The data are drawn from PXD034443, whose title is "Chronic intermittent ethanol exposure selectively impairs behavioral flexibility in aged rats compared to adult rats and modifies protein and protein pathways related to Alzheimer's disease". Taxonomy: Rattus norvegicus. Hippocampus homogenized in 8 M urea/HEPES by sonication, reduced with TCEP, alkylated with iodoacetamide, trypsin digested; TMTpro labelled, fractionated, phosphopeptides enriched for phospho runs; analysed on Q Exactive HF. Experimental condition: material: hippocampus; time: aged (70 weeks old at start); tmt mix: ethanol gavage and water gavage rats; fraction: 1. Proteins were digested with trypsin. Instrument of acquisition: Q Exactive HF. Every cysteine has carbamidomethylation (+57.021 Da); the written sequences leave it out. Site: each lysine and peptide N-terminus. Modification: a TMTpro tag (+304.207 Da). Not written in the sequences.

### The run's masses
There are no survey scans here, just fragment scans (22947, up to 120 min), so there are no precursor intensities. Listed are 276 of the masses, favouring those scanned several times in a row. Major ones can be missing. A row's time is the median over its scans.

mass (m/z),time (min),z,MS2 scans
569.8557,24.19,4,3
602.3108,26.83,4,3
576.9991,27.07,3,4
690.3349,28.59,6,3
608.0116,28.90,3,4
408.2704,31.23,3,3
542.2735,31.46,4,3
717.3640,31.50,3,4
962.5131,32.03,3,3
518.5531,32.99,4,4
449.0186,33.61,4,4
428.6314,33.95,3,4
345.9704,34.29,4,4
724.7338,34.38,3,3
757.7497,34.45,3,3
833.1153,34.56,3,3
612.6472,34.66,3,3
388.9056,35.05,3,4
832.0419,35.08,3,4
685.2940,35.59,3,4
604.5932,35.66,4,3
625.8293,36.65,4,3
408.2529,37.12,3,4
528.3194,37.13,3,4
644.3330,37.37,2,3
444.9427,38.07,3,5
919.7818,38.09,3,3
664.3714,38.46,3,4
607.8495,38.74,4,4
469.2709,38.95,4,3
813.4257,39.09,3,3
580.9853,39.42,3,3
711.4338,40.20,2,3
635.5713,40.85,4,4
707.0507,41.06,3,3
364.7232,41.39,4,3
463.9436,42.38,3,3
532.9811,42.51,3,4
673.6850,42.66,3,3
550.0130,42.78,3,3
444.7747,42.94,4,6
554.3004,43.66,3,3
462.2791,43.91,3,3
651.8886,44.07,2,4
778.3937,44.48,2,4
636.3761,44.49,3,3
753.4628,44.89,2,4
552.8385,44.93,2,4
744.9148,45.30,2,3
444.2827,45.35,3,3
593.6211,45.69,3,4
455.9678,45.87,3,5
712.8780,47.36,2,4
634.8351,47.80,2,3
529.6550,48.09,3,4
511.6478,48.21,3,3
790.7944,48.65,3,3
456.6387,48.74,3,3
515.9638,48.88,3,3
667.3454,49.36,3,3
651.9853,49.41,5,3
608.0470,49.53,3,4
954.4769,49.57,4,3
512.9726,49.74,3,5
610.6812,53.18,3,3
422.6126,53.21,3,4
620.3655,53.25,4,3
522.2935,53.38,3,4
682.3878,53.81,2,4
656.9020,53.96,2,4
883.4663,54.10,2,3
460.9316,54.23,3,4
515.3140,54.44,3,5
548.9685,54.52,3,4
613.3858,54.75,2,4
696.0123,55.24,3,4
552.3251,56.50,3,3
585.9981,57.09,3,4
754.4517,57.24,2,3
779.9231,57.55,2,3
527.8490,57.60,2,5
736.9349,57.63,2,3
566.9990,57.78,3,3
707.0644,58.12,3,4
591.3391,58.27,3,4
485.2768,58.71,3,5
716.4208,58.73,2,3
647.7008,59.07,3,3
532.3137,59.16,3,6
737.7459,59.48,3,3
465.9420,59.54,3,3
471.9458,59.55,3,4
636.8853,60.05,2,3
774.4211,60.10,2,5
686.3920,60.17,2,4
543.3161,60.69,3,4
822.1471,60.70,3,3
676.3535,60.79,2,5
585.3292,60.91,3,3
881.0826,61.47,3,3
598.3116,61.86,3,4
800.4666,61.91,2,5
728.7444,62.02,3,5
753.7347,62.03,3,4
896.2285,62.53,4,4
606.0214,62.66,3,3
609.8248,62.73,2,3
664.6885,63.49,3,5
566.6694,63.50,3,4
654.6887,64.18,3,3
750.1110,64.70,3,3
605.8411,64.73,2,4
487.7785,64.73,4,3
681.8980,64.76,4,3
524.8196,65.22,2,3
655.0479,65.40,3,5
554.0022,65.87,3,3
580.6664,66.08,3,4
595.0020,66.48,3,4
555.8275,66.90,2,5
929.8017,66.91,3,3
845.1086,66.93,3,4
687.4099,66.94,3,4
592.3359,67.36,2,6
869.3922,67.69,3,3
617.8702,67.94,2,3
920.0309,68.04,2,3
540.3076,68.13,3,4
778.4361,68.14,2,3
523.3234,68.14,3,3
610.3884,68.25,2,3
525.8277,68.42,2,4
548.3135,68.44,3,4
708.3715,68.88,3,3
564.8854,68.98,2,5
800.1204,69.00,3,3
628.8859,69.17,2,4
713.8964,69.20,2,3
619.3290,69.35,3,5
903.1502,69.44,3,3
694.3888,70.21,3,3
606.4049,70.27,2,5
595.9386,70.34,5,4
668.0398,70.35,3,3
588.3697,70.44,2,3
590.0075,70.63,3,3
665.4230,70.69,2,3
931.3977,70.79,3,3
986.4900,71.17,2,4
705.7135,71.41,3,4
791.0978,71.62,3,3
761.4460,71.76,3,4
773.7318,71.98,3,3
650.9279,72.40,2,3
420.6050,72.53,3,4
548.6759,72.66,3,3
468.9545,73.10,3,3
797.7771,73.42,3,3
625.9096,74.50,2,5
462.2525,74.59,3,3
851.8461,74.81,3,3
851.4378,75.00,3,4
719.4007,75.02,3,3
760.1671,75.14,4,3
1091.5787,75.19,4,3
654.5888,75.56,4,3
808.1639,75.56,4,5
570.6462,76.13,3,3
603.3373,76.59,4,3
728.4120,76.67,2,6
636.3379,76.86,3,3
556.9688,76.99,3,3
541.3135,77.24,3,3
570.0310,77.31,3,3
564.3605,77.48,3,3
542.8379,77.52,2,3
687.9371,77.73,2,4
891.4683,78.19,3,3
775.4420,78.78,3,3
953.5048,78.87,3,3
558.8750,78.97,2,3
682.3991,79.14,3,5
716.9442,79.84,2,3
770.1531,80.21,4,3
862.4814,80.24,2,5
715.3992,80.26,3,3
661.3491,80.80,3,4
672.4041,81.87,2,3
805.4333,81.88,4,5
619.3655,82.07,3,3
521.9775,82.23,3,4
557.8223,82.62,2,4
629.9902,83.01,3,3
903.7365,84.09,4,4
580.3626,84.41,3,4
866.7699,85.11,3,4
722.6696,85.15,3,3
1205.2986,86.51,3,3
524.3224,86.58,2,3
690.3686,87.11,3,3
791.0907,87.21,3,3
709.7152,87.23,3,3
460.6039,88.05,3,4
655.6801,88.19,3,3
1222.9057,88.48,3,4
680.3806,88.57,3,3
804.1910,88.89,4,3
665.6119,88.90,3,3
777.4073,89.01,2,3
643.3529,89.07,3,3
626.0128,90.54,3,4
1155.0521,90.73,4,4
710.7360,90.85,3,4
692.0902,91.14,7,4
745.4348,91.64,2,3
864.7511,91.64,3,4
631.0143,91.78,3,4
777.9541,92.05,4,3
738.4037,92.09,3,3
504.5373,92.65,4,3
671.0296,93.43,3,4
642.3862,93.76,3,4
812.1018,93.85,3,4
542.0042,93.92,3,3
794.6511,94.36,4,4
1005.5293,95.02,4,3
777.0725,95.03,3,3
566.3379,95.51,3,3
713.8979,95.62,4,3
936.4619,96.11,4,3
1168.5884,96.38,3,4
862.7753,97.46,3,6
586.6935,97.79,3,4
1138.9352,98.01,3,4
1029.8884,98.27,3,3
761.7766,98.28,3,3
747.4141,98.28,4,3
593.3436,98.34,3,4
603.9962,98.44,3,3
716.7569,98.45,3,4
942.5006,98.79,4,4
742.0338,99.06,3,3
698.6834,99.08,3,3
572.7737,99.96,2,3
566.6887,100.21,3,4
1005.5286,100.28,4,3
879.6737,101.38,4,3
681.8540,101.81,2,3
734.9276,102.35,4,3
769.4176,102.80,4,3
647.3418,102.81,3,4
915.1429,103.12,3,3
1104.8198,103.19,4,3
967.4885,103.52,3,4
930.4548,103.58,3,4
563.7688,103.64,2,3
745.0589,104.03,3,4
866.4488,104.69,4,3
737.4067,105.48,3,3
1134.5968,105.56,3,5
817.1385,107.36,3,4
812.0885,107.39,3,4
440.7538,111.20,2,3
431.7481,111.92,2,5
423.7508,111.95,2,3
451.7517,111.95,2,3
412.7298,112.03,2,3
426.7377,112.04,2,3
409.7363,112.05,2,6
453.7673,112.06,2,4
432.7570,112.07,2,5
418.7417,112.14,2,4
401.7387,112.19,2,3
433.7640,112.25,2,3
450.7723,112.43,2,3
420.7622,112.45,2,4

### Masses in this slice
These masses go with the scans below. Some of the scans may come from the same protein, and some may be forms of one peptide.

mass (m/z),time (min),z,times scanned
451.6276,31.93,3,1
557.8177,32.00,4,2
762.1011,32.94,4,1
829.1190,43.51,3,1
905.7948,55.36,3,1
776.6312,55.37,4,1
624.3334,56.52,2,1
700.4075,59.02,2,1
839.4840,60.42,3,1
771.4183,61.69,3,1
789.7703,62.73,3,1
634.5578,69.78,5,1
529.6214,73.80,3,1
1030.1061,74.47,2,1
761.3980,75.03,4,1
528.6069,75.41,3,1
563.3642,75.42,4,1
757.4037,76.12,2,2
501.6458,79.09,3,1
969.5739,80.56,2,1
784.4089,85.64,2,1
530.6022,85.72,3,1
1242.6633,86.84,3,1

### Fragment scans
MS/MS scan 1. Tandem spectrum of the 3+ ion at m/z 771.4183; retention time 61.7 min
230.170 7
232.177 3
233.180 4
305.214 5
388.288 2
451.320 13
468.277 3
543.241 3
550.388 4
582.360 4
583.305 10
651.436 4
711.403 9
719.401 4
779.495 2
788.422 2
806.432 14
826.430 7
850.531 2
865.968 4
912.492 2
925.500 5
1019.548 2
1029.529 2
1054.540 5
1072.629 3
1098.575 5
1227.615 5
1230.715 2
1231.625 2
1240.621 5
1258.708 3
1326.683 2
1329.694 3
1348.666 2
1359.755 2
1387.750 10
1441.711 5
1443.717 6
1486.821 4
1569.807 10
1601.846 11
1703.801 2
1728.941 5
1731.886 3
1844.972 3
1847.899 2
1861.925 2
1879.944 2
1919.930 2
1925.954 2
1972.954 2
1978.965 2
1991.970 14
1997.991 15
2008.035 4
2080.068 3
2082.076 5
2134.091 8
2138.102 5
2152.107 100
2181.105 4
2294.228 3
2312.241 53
Interpreted peaks:
305.21  cleaved tag
451.32  y1
468.28  b1
582.36  y2
583.31  b2
711.40  y3
826.43  y4
925.50  y5
1054.54  y6
1072.63  b4
1230.72  a5
1240.62  y7
1258.71  b5
1359.76  a6
1387.75  b6
1486.82  b7
1601.85  b8
1844.97  y10
1861.93  b10
2312.24  precursor
ID: YDGKWEVDEMK (firm)
From: Calnexin (Canx, P35565)
Looks chimeric with: GQGTASPGSVSDLAQTVK (3+), giving y2 550.39, y3 651.44, b5 719.40, y4 779.50, b6 806.43, y5 850.53, b12 1348.67

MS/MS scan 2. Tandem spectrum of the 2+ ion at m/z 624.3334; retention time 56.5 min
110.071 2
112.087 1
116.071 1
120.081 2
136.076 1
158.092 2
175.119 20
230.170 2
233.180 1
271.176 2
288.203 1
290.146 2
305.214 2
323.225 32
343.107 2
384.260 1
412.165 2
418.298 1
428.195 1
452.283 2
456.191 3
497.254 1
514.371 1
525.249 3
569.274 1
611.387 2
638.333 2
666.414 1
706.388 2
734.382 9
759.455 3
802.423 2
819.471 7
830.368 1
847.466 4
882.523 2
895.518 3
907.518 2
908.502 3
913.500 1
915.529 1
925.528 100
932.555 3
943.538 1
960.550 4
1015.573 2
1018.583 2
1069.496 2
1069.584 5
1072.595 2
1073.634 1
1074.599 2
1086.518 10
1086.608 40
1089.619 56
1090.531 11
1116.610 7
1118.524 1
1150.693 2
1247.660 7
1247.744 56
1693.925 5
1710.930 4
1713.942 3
Interpreted peaks:
112.09  immonium R-NH3
120.08  immonium F
136.08  immonium Y
158.09  y1-NH3
175.12  y1
290.15  y2
305.21  cleaved tag
418.30  b1
666.41  b3
830.37  y6
1247.66  precursor
ID: ITFYEDR (fair) / LTFDEYR (speculative)
From: Gamma-crystallin E (Cryge, P02528) (or a close relative), if the peptide is right

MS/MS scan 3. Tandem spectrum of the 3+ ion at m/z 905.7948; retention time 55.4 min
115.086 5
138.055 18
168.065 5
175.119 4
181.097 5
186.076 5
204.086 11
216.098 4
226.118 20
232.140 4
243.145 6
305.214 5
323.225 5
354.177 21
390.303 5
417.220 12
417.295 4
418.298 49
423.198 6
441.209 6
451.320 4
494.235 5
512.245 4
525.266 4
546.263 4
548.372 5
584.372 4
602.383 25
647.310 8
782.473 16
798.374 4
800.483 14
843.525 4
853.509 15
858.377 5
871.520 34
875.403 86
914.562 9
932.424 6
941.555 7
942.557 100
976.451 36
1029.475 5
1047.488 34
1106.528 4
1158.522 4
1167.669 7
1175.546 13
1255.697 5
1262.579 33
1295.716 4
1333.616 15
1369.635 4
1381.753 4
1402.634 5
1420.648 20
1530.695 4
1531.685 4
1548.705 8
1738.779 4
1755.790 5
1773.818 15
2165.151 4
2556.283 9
Interpreted peaks:
175.12  y1
216.10  internal QS
226.12  internal PQ
232.14  y2
305.21  cleaved tag
354.18  internal PQQ
390.30  a1
417.22  y4
418.30  b1
441.21  internal PQQS
512.25  internal PQQSA
525.27  internal PSPTAA
546.26  y5
584.37  b3-H2O
602.38  b3
647.31  y6
782.47  b5-H2O
800.48  b5
843.53  a6
853.51  b6-H2O
858.38  y8-NH3
871.52  b6
875.40  y8
914.56  a7
942.56  b7
976.45  y9
1029.48  y10-H2O
1047.49  y10
1158.52  y11-NH3
1167.67  b9
1175.55  y11
1262.58  y12
1295.72  b10
1333.62  y13
1402.63  y14-H2O
1420.65  y14
1530.70  y15-H2O
1531.69  y15-NH3
1548.71  y15
1773.82  y17
ID: LPSPTAAPQQSASQATPMTQ[+0.9840]GQGR (firm)
From: Synapsin-1 (Syn1, P09951)

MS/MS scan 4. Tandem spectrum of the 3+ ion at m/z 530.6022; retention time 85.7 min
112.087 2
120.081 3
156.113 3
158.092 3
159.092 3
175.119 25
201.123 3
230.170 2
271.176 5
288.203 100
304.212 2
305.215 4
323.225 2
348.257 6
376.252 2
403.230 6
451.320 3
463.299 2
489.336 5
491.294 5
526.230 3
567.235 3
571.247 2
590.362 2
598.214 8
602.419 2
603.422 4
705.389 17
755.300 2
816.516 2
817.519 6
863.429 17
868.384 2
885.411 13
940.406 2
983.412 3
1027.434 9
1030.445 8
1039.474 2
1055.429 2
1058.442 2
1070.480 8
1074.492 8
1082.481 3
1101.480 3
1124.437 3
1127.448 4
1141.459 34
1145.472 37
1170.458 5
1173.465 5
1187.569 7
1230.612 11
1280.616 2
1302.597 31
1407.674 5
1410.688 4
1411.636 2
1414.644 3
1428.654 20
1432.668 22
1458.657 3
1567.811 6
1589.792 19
Interpreted peaks:
112.09  immonium R-NH3
158.09  y1-NH3
159.09  immonium W
175.12  y1
271.18  y2-NH3
288.20  y2
305.22  cleaved tag
403.23  y3
463.30  a1
491.29  b1
590.36  b2
863.43  y7
983.41  y8-NH3
1082.48  y9-NH3
1187.57  b7
1302.60  b8
1589.79  precursor
ID: WVDLTMDDIR and a sodium ion in place of a proton (+21.982 Da), position not fixed by the fragments (good)
From: Phosphatidylinositol transfer protein alpha isoform (Pitpna, P16446)

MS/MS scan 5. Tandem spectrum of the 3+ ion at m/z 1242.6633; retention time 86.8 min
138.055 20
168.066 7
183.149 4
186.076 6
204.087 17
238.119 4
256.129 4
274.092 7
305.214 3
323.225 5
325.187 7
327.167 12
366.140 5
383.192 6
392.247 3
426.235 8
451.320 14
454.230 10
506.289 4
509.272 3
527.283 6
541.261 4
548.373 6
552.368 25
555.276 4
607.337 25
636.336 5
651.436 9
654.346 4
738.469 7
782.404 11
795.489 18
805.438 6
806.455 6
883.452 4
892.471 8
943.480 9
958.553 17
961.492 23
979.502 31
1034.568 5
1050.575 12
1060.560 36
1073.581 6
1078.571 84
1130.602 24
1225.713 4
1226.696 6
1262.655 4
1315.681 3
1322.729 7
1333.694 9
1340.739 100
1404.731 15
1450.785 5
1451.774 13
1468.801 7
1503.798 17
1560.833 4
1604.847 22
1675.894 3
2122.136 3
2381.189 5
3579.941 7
Interpreted peaks:
238.12  internal PSA-H2O
256.13  internal PSA
305.21  cleaved tag
325.19  internal PLN
327.17  internal PSAA
383.19  internal PLGD
392.25  b1
426.24  internal TPLN
451.32  y1
454.23  internal PLNE
506.29  b2
527.28  internal PSAAVT
541.26  internal PLNES
552.37  y2
607.34  b3
651.44  y3
654.35  internal PLNESL
738.47  y4
795.49  y5
805.44  b5
892.47  b6
958.55  y6
961.49  b7-H2O
979.50  b7
1050.58  a8
1060.56  b8-H2O
1073.58  y7
1078.57  b8
1130.60  y8
1262.66  b10
1315.68  b11-H2O
1322.73  y10-H2O
1333.69  b11
1340.74  y10
1404.73  b12
1450.79  y11-H2O
1451.77  y11-NH3
1468.80  y11
1503.80  b13
1604.85  b14
2122.14  y17
ID: SNTPTSSVPSAAVTPLNESLQPLGDYGSVTK (firm)
From: C-Jun-amino-terminal kinase-interacting protein 3 (Mapk8ip3, E9PSK7)

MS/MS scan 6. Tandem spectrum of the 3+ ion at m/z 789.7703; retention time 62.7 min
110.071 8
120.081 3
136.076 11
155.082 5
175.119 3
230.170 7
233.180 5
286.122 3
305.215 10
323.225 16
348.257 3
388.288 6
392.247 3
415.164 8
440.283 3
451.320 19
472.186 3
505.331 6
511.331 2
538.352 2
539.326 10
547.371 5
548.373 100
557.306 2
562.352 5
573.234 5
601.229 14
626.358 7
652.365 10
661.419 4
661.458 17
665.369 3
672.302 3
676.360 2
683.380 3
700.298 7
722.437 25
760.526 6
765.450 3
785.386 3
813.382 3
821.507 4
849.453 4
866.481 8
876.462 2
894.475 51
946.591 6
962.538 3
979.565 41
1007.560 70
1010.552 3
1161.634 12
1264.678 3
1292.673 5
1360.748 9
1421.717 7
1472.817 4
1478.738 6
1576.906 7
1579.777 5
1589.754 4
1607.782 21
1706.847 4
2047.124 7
Interpreted peaks:
110.07  immonium H
155.08  internal GP
286.12  internal PGM
305.22  cleaved tag
415.16  internal PGME
451.32  y1
472.19  internal PGMEG
511.33  a2
539.33  b2
548.37  y2
601.23  internal PGMEGE
626.36  b3
661.46  y3
665.37  b4-H2O
683.38  b4
760.53  y4
866.48  a6
876.46  b6-H2O
894.48  b6
946.59  y6
979.57  a7
1007.56  b7
1161.63  b9
1264.68  a10
1292.67  b10
1360.75  y10
1421.72  b11
1478.74  b12
1579.78  a13
1607.78  b13
1706.85  b14
ID: PHSGPNIPGMEGEVLPK (firm)
From: Ral GTPase-activating protein subunit alpha-1 (Ralgapa1, O55007)

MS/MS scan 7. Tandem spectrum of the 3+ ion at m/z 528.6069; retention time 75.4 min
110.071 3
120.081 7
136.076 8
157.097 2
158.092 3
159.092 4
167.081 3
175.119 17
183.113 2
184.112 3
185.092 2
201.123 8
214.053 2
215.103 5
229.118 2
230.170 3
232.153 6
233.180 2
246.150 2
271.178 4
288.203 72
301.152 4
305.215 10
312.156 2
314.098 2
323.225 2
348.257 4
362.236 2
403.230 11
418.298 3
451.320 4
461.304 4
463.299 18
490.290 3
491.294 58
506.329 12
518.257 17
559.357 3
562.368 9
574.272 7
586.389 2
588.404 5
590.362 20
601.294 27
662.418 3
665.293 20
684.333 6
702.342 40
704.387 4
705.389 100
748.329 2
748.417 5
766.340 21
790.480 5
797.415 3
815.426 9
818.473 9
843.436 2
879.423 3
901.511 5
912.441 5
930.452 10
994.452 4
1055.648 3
Compared with scan 4, the neutral mass is about 5.99 Da lighter. The peaks in common include scan 4's b1, b2, y1, y2 and y3.
Interpreted peaks:
158.09  y1-NH3
159.09  immonium W
175.12  y1
201.12  internal DL-CO
215.10  internal VD
229.12  internal DL
271.18  y2-NH3
288.20  y2
305.22  cleaved tag
403.23  y3
463.30  a1
491.29  b1
518.26  y4
562.37  a2
590.36  b2
601.29  y5-CH4SO
665.29  y5
702.34  y6-CH4SO
705.39  b3
748.33  y6-H2O
766.34  y6
790.48  a4
815.43  y7-CH4SO
818.47  b4
879.42  y7
901.51  b5-H2O
930.45  y8-CH4SO
994.45  y8
ID: WVDLTM[+15.9949]DDIR (firm)
From: Phosphatidylinositol transfer protein alpha isoform (Pitpna, P16446)

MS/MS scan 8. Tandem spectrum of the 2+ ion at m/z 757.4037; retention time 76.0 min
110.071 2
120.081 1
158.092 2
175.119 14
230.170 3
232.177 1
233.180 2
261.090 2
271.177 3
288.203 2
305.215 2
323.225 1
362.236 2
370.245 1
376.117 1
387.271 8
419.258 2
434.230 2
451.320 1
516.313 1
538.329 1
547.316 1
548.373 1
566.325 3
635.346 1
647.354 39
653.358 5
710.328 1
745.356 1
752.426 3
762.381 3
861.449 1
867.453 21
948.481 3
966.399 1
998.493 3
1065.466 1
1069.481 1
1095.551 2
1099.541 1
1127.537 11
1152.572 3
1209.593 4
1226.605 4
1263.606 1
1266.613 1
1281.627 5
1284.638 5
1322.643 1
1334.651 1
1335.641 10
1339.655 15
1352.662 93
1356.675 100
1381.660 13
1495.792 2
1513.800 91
Interpreted peaks:
120.08  immonium F
158.09  y1-NH3
175.12  y1
271.18  y2-NH3
288.20  y2
305.22  cleaved tag
362.24  b1
370.25  y3-NH3
376.12  internal DME
387.27  y3
419.26  b2
516.31  y4
538.33  a3
566.33  b3
635.35  b4-H2O
647.35  y5
653.36  b4
745.36  y6-NH3
752.43  b5
762.38  y6
861.45  y7
867.45  b6
948.48  y8
998.49  b7
1095.55  y9
1099.54  a8
1127.54  b8
1152.57  y10
1226.61  b9
1513.80  precursor
ID: GGFSVDMEVLR (firm)
From: Synapsin-1 (Syn1, P09951)

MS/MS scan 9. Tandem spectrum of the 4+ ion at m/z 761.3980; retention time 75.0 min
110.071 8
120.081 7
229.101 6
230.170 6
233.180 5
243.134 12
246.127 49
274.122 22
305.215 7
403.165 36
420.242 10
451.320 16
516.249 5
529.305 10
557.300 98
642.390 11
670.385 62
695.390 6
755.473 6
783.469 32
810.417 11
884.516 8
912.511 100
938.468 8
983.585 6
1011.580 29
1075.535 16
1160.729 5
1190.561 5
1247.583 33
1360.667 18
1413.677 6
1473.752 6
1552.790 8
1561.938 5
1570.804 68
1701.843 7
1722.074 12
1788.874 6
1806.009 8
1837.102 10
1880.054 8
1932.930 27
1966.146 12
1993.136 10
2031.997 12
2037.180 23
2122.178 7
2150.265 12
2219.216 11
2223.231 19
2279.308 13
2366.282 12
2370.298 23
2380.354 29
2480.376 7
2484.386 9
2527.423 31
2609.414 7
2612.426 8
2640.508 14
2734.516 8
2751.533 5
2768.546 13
Interpreted peaks:
110.07  immonium H
229.10  internal MP
243.13  internal IE
305.22  cleaved tag
403.17  internal SSMP
420.24  b1
451.32  y1
529.31  a2
557.30  b2
642.39  a3
670.39  b3
695.39  y3
755.47  a4
783.47  b4
810.42  y4
884.52  a5
912.51  b5
938.47  y5
983.59  a6
1011.58  b6
1075.54  y6
1190.56  y7
1247.58  y8
1360.67  y9
1473.75  y10
1552.79  y11-H2O
1570.80  y11
1701.84  y12
1788.87  y13
1932.93  y15
2032.00  y16
ID: DHIIEVVGSSMPLIGDHQDEDK (firm)
From: Synapsin-1 (Syn1, P09951)

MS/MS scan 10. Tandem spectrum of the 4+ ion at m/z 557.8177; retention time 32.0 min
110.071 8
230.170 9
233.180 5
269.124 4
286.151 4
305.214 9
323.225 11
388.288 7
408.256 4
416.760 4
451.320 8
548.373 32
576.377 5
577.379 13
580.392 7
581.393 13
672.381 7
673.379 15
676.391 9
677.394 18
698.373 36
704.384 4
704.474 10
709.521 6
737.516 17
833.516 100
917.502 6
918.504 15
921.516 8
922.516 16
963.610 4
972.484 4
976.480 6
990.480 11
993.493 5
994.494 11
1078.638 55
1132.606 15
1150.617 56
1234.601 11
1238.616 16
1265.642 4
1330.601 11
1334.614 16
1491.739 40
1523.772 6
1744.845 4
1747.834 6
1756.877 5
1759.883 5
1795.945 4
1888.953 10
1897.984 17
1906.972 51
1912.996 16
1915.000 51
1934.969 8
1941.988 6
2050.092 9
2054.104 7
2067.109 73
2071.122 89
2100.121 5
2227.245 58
Interpreted peaks:
305.21  cleaved tag
408.26  y4-H2O^2
451.32  y1
548.37  y2
698.37  b6^2
704.47  y3
709.52  a1
737.52  b1
833.52  y4
963.61  b3
1078.64  b4
1132.61  y6-H2O
1150.62  y6
1265.64  y7
1491.74  y9
ID: KPEDW[+15.9949]DERPK (fair)
From: Calnexin (Canx, P35565), if the peptide is right

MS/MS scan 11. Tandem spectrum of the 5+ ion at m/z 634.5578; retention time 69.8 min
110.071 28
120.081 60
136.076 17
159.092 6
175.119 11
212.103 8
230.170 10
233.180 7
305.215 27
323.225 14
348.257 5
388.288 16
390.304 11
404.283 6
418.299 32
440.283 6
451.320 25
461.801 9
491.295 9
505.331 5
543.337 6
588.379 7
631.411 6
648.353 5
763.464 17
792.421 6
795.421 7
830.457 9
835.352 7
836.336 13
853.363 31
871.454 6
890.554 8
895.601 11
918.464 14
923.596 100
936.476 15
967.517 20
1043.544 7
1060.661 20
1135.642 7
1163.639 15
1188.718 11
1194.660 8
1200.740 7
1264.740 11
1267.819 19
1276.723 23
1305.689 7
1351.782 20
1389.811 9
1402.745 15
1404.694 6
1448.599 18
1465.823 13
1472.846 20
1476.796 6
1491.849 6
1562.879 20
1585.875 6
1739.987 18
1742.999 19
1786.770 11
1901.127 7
Interpreted peaks:
136.08  immonium Y
159.09  immonium W
175.12  y1
305.22  cleaved tag
491.30  b1
830.46  y11-NH3^2
890.55  y4
895.60  a2
923.60  b2
1060.66  y6
1188.72  y7
1200.74  b5-CH4SO
1264.74  b5
1351.78  y8
1465.82  y9
1562.88  y10
ID: WKPPM[+15.9949]IDNPNYQGIWKPR (firm)
From: Calnexin (Canx, P35565)

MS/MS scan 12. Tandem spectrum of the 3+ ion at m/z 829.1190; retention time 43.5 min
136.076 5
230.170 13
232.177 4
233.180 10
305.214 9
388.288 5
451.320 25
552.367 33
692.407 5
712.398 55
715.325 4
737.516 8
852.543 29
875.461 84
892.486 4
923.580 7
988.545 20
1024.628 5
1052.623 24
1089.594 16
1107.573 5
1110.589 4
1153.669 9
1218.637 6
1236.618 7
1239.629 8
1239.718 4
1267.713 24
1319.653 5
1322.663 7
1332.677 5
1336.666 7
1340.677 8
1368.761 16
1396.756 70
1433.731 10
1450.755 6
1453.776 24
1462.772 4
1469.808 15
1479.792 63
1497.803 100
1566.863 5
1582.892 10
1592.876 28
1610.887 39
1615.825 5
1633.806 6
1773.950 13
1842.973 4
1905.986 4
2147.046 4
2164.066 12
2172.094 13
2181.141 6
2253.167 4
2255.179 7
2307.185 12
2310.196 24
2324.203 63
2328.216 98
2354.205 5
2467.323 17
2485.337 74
Interpreted peaks:
136.08  immonium Y
305.21  cleaved tag
451.32  y1
552.37  y2
712.40  y3
737.52  b1
852.54  b2
875.46  y4
923.58  b3
988.55  y5
1024.63  a4
1052.62  b4
1089.59  y6
1153.67  b5
1218.64  y7
1239.72  a6
1267.71  b6
1332.68  y8
1368.76  a7
1396.76  b7
1433.73  y9
1469.81  a8
1479.79  b8-H2O
1497.80  b8
1582.89  a9
1592.88  b9-H2O
1610.89  b9
1633.81  y11
1773.95  b10
2485.34  precursor
ID: KDAETNETIYCTK (firm)
From: Ral GTPase-activating protein subunit alpha-1 (Ralgapa1, O55007)

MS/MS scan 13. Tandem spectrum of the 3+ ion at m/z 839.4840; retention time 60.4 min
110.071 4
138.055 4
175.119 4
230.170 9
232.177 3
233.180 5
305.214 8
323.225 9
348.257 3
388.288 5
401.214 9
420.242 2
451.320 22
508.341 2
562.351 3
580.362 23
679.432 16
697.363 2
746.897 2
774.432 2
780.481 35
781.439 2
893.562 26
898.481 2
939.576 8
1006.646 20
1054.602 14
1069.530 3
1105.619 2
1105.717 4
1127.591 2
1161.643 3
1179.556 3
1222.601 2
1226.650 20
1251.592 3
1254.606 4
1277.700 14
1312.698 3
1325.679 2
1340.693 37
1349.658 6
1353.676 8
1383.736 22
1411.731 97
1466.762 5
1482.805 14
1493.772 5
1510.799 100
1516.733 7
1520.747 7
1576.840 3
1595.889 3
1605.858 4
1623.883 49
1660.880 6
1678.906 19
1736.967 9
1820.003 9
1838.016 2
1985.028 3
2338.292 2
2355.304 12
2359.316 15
Interpreted peaks:
305.21  cleaved tag
451.32  y1
562.35  y2-H2O
580.36  y2
679.43  y3
697.36  b8-H2O^2
746.90  b9-H2O^2
780.48  y4
893.56  y5
939.58  b3
1006.65  y6
1054.60  b4
1105.72  y7
1226.65  b6
1312.70  a7
1340.69  b7
1383.74  a8
1411.73  b8
1482.81  a9
1493.77  b9-NH3
1510.80  b9
1595.89  a10
1605.86  b10-H2O
1623.88  b10
1736.97  b11
1820.00  b12-H2O
1838.02  b12
ID: KSDDGDNAVIITVEK (firm)
From: Syntaxin-2 (Stx2, P50279)

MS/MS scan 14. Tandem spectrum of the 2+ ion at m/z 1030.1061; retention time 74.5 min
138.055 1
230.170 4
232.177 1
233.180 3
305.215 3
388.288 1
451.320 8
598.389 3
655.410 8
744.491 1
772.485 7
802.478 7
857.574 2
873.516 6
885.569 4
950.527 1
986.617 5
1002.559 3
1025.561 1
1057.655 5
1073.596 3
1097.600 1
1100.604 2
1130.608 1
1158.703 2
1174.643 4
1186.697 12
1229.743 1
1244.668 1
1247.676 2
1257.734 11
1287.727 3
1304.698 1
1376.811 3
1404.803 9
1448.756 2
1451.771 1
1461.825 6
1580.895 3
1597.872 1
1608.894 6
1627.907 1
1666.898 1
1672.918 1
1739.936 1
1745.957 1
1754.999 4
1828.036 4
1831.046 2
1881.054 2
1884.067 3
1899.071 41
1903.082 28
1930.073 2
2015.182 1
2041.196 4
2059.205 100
Interpreted peaks: nothing assigned
ID: unknown

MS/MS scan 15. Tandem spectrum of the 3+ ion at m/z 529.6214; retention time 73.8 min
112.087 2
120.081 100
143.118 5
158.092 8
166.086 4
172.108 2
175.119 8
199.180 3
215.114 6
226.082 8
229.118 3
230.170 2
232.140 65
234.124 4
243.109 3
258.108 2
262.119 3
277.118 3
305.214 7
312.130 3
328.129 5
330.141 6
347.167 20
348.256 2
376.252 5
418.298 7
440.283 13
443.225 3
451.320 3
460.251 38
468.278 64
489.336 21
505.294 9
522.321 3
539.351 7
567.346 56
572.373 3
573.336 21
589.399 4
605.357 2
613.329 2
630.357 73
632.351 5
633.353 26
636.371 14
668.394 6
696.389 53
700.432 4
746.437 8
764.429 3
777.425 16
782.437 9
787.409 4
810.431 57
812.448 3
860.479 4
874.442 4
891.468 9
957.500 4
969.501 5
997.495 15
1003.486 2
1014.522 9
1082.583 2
Interpreted peaks:
112.09  immonium R-NH3
120.08  immonium F
158.09  y1-NH3
175.12  y1
215.11  y2-NH3
229.12  internal VE
232.14  y2
234.12  internal NF-CO
262.12  internal NF
305.21  cleaved tag
330.14  y3-NH3
347.17  y3
440.28  a1
443.23  y4-NH3
460.25  y4
468.28  b1
539.35  a2
567.35  b2
573.34  y5
613.33  y6-NH3
630.36  y6
668.39  a3
696.39  b3
777.43  y7
782.44  a4
810.43  b4
874.44  y8-NH3
891.47  y8
957.50  b5
997.50  b6-NH3
1003.49  y9-NH3
1014.52  b6
ID: YVENFGLIDGR (firm)
From: Signal peptidase complex subunit 2 (Spcs2, D3ZD11)

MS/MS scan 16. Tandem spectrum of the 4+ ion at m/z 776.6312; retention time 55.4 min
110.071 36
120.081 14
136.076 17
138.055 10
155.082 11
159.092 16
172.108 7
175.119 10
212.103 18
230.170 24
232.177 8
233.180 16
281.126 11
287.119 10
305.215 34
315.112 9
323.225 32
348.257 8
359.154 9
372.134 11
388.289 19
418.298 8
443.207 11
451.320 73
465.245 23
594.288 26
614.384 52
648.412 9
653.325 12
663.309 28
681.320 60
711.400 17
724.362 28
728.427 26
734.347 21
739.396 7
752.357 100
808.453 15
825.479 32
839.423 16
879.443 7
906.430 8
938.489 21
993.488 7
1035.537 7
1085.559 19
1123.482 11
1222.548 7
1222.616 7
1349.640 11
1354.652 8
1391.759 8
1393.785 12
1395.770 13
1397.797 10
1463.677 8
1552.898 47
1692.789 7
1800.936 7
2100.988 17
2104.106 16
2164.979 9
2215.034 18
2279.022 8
Interpreted peaks:
136.08  immonium Y
155.08  internal PG
159.09  immonium W
212.10  internal NP
305.22  cleaved tag
315.11  internal PGC
372.13  internal PGCG
451.32  y1
465.25  b1
594.29  b2
614.38  y2
653.33  a3
663.31  b3-H2O
681.32  b3
711.40  y3-NH3
724.36  a4
728.43  y3
734.35  b4-H2O
752.36  b4
808.45  y4-NH3
825.48  y4
906.43  b6
1123.48  b8
1222.55  b9
1692.79  b12
2100.99  b16-CH4SO
2164.98  b16
2215.03  b17-CH4SO
2279.02  b17
ID: CESAPGCGVWQRPM[+15.9949]IDNPNYK (firm)
From: Calnexin (Canx, P35565)

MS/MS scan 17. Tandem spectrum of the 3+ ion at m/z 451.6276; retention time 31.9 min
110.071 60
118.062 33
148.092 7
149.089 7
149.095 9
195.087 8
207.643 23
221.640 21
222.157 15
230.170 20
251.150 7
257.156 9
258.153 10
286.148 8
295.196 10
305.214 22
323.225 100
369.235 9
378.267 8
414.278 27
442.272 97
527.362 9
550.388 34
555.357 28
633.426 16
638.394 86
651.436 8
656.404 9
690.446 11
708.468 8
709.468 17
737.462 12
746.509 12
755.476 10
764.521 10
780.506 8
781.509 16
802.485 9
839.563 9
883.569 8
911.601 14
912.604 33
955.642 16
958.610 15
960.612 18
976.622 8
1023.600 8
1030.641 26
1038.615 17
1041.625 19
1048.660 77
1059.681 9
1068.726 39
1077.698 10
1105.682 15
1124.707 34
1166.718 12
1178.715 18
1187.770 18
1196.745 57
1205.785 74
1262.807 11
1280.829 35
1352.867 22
Interpreted peaks: nothing assigned
ID: no confident match

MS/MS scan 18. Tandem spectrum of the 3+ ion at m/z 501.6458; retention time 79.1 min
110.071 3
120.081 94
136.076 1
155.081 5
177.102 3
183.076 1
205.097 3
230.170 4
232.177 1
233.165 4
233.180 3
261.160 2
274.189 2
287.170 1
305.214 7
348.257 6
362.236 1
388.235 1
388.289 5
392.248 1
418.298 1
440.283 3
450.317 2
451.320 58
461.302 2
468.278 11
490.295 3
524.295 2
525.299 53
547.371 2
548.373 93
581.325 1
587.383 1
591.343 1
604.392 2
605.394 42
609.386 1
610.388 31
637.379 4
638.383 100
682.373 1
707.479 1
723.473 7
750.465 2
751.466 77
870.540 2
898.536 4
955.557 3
Interpreted peaks:
120.08  immonium F
136.08  immonium Y
155.08  internal GP
177.10  internal FG-CO
205.10  internal FG
233.17  internal LF-CO
261.16  internal LF
305.21  cleaved tag
440.28  a1
451.32  y1
468.28  b1
525.30  b2
548.37  y2
587.38  y3-H2O
605.39  y3
610.39  a3
638.38  b3
723.47  a4
751.47  b4
870.54  a5
898.54  b5
955.56  b6
ID: YGILFGPK (firm)
From: Cysteine-rich protein 2 (Crip2, P36201)

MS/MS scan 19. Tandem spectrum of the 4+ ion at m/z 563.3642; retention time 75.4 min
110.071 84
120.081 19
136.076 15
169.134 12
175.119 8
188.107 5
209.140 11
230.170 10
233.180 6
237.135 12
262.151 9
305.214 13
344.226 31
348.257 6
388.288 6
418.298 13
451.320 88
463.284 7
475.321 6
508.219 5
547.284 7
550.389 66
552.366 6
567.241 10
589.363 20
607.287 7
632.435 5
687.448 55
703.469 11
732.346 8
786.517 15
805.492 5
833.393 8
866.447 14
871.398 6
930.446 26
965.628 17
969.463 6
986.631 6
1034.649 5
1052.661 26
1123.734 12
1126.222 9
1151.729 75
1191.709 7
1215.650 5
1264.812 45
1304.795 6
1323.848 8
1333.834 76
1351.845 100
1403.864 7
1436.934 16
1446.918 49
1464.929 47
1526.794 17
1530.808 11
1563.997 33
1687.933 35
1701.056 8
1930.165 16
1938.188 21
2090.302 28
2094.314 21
Interpreted peaks:
110.07  immonium H
209.14  internal VH-CO
237.14  internal VH
305.21  cleaved tag
344.23  y3^2
418.30  b1
451.32  y1
550.39  y2
687.45  y3
786.52  y4
965.63  b3
986.63  y6
1034.65  b4-H2O
1052.66  b4
1123.73  a5
1151.73  b5
1264.81  b6
1323.85  a7
1333.83  b7-H2O
1351.85  b7
1436.93  a8
1446.92  b8-H2O
1464.93  b8
1564.00  b9
1701.06  b10
ID: LKDSVLSLVHVK (firm)
From: C-Jun-amino-terminal kinase-interacting protein 3 (Mapk8ip3, E9PSK7)

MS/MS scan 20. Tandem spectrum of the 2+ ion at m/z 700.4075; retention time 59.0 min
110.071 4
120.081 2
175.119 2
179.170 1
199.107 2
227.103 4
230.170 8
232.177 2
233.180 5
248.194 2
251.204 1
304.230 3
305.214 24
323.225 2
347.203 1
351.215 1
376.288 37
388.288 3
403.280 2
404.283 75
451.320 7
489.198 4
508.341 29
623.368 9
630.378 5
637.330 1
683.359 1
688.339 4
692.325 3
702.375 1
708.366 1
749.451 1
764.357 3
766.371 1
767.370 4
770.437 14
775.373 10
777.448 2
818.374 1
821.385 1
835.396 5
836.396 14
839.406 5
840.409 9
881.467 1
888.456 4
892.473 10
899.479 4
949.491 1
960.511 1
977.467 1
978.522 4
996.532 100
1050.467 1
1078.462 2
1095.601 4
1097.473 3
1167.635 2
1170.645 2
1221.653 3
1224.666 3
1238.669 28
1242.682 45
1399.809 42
Interpreted peaks:
120.08  immonium F
199.11  internal PE-CO
227.10  internal PE
305.21  cleaved tag
376.29  a1
404.28  b1
451.32  y1
489.20  internal PEFD
508.34  y2
623.37  y3
630.38  b3
749.45  a4
770.44  y4
777.45  b4
881.47  y5-H2O
892.47  b5
899.48  y5
949.49  b6
978.52  y6-H2O
996.53  y6
1399.81  precursor
ID: VPEFDGK (firm)
From: [Pyruvate dehydrogenase [acetyl-transferring]]-phosphatase 1, mitochondrial (Pdp1, O88483)

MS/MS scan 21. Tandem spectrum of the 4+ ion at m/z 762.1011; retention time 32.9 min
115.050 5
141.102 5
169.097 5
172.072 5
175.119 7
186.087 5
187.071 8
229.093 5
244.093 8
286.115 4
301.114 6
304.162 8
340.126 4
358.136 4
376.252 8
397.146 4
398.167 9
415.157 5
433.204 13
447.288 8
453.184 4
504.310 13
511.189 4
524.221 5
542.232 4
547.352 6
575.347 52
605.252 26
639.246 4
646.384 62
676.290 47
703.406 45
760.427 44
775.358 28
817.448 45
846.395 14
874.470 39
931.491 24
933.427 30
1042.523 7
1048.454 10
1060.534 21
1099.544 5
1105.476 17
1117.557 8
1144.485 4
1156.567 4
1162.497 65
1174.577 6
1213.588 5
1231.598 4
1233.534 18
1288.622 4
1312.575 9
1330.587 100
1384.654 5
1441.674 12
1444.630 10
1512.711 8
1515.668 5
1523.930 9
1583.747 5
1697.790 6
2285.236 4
Interpreted peaks:
115.05  internal GG
141.10  internal PA-CO
169.10  internal PA
172.07  internal GGG
175.12  y1
186.09  internal AN
187.07  internal GE
229.09  internal GGGG
244.09  internal GGE
301.11  internal GGGE
304.16  y2
376.25  b1
398.17  internal PAGGD
433.20  y3
447.29  b2
504.31  b3
547.35  a4
575.35  b4
605.25  y5
646.38  b5
676.29  y6
703.41  b6
760.43  b7
775.36  y7
817.45  b8
846.40  y8
874.47  b9
931.49  b10
933.43  y9
1042.52  b11-H2O
1048.45  y10
1060.53  b11
1099.54  b12-H2O
1105.48  y11
1117.56  b12
1144.49  y12-H2O
1156.57  b13-H2O
1162.50  y12
1174.58  b13
1213.59  b14-H2O
1231.60  b14
1233.53  y13
1288.62  b15
1312.58  y14-H2O
1330.59  y14
1384.65  b17-H2O
1441.67  b18-H2O
1444.63  y15
1512.71  b19-H2O
1515.67  y16
1583.75  b20-H2O
1697.79  b21-H2O
ID: AAGAAGGGGGEGGGGGGGAANPAGGDSAVAGDEER (firm)
From: Potassium voltage-gated channel subfamily KQT member 3 (Kcnq3, O88944)

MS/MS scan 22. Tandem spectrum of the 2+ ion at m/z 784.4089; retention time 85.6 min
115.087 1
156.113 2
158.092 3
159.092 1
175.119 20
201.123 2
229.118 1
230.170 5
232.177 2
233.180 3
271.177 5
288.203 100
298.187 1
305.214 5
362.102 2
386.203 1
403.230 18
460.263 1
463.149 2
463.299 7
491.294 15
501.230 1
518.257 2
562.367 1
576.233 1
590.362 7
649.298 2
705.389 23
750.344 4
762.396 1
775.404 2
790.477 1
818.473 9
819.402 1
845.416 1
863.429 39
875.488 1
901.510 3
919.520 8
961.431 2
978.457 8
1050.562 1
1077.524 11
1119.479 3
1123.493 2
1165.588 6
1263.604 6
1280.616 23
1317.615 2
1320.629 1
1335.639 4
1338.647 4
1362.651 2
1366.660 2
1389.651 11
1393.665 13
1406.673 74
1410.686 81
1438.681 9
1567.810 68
Against scan 7, this peptide measures about 16.00 Da lighter. Shared peaks include scan 7's b1, b2, b3, b4, y1, y2, y3 and y4. Shifted by that mass: that scan's y5 to 649.30, y6 to 750.34, y7 to 863.43, y8 to 978.46.
Interpreted peaks:
158.09  y1-NH3
159.09  immonium W
175.12  y1
201.12  internal DL-CO
229.12  internal DL
271.18  y2-NH3
288.20  y2
305.21  cleaved tag
362.10  internal MDD
386.20  y3-NH3
403.23  y3
463.15  internal TMDD
463.30  a1
491.29  b1
501.23  y4-NH3
518.26  y4
562.37  a2
590.36  b2
649.30  y5
705.39  b3
750.34  y6
775.40  precursor-H2O^2
790.48  a4
818.47  b4
845.42  y7-H2O
863.43  y7
901.51  b5-H2O
919.52  b5
961.43  y8-NH3
978.46  y8
1050.56  b6
1077.52  y9
1165.59  b7
1280.62  b8
1567.81  precursor
ID: WVDLTMDDIR (firm)
From: Phosphatidylinositol transfer protein alpha isoform (Pitpna, P16446)

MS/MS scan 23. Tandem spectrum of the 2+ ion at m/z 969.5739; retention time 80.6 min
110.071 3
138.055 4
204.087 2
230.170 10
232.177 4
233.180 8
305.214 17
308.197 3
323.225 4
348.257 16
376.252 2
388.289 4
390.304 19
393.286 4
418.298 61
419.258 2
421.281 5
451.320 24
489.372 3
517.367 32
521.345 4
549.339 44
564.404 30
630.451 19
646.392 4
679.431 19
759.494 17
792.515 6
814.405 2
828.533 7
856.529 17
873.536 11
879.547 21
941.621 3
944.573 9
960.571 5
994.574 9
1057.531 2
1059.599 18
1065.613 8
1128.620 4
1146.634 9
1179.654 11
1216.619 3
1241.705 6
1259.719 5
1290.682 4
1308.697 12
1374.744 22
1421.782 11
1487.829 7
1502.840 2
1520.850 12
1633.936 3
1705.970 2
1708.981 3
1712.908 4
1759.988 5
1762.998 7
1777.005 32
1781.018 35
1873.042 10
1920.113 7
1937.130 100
Interpreted peaks:
305.21  cleaved tag
390.30  a1
418.30  b1
451.32  y1
489.37  a2
517.37  b2
564.40  y2
630.45  b3
679.43  y3
759.49  b4
792.52  y4
873.54  b5
879.55  y5
944.57  b6
960.57  precursor-H2O^2
994.57  y6
1059.60  b7
1065.61  y7
1128.62  b8-H2O
1146.63  b8
1179.65  y8
1241.71  b9-H2O
1259.72  b9
1290.68  y9-H2O
1308.70  y9
1374.74  b10
1421.78  y10
1487.83  b11
1502.84  y11-H2O
1520.85  y11
ID: IVIENADSIDLK (firm)
From: Ral GTPase-activating protein subunit alpha-1 (Ralgapa1, O55007)

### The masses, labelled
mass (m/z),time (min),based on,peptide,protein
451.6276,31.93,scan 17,unlabelled,-
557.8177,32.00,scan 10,KPEDW[+15.9949]DERPK (uncertain),"Canx, if the peptide is right"
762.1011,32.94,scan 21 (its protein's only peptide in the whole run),AAGAAGGGGGEGGGGGGGAANPAGGDSAVAGDEER,Kcnq3 (rests on one peptide)
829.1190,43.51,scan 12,KDAETNETIYCTK,Ralgapa1
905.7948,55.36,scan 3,LPSPTAAPQQSASQATPMTQ[+0.9840]GQGR,Syn1
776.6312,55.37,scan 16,CESAPGCGVWQRPM[+15.9949]IDNPNYK,Canx
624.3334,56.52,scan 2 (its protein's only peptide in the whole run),ITFYEDR (uncertain),"Cryge (or a close relative), if the peptide is right (rests on one peptide)"
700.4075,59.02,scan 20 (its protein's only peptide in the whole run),VPEFDGK,Pdp1 (rests on one peptide)
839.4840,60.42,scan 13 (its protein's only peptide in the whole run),KSDDGDNAVIITVEK,Stx2 (rests on one peptide)
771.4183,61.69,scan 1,YDGKWEVDEMK,Canx
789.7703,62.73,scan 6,PHSGPNIPGMEGEVLPK,Ralgapa1
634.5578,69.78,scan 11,WKPPM[+15.9949]IDNPNYQGIWKPR,Canx
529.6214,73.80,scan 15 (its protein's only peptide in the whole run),YVENFGLIDGR,Spcs2 (rests on one peptide)
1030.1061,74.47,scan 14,unlabelled,-
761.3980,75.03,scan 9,DHIIEVVGSSMPLIGDHQDEDK,Syn1
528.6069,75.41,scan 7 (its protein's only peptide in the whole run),WVDLTM[+15.9949]DDIR,Pitpna (rests on one peptide)
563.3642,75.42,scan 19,LKDSVLSLVHVK,Mapk8ip3
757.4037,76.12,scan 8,GGFSVDMEVLR,Syn1
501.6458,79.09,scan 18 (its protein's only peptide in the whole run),YGILFGPK,Crip2 (rests on one peptide)
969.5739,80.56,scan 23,IVIENADSIDLK,Ralgapa1
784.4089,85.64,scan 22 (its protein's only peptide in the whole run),WVDLTMDDIR,Pitpna (rests on one peptide)
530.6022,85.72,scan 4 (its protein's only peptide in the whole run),"WVDLTMDDIR and a sodium ion in place of a proton (+21.982 Da), position not fixed by the fragments",Pitpna (rests on one peptide)
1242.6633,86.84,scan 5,SNTPTSSVPSAAVTPLNESLQPLGDYGSVTK,Mapk8ip3

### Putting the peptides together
- Scans 1, 11 and 16: 3 peptides of Calnexin (Canx, P35565). These scans cover residues 101-111, 361-381 and 384-401 of its 591 residues. Scan 10 may belong here too.
- Scans 3, 8 and 9: 3 peptides of Synapsin-1 (Syn1, P09951). These scans cover residues 159-169, 382-403 and 506-529 of its 704 residues.
- Scans 5 and 19: 2 peptides of C-Jun-amino-terminal kinase-interacting protein 3 (Mapk8ip3, E9PSK7). These scans cover residues 274-304 and 984-995 of its 1322 residues.
- Scans 6, 12 and 23: 3 peptides of Ral GTPase-activating protein subunit alpha-1 (Ralgapa1, O55007). These scans cover residues 33-44, 283-295 and 318-334 of its 2035 residues.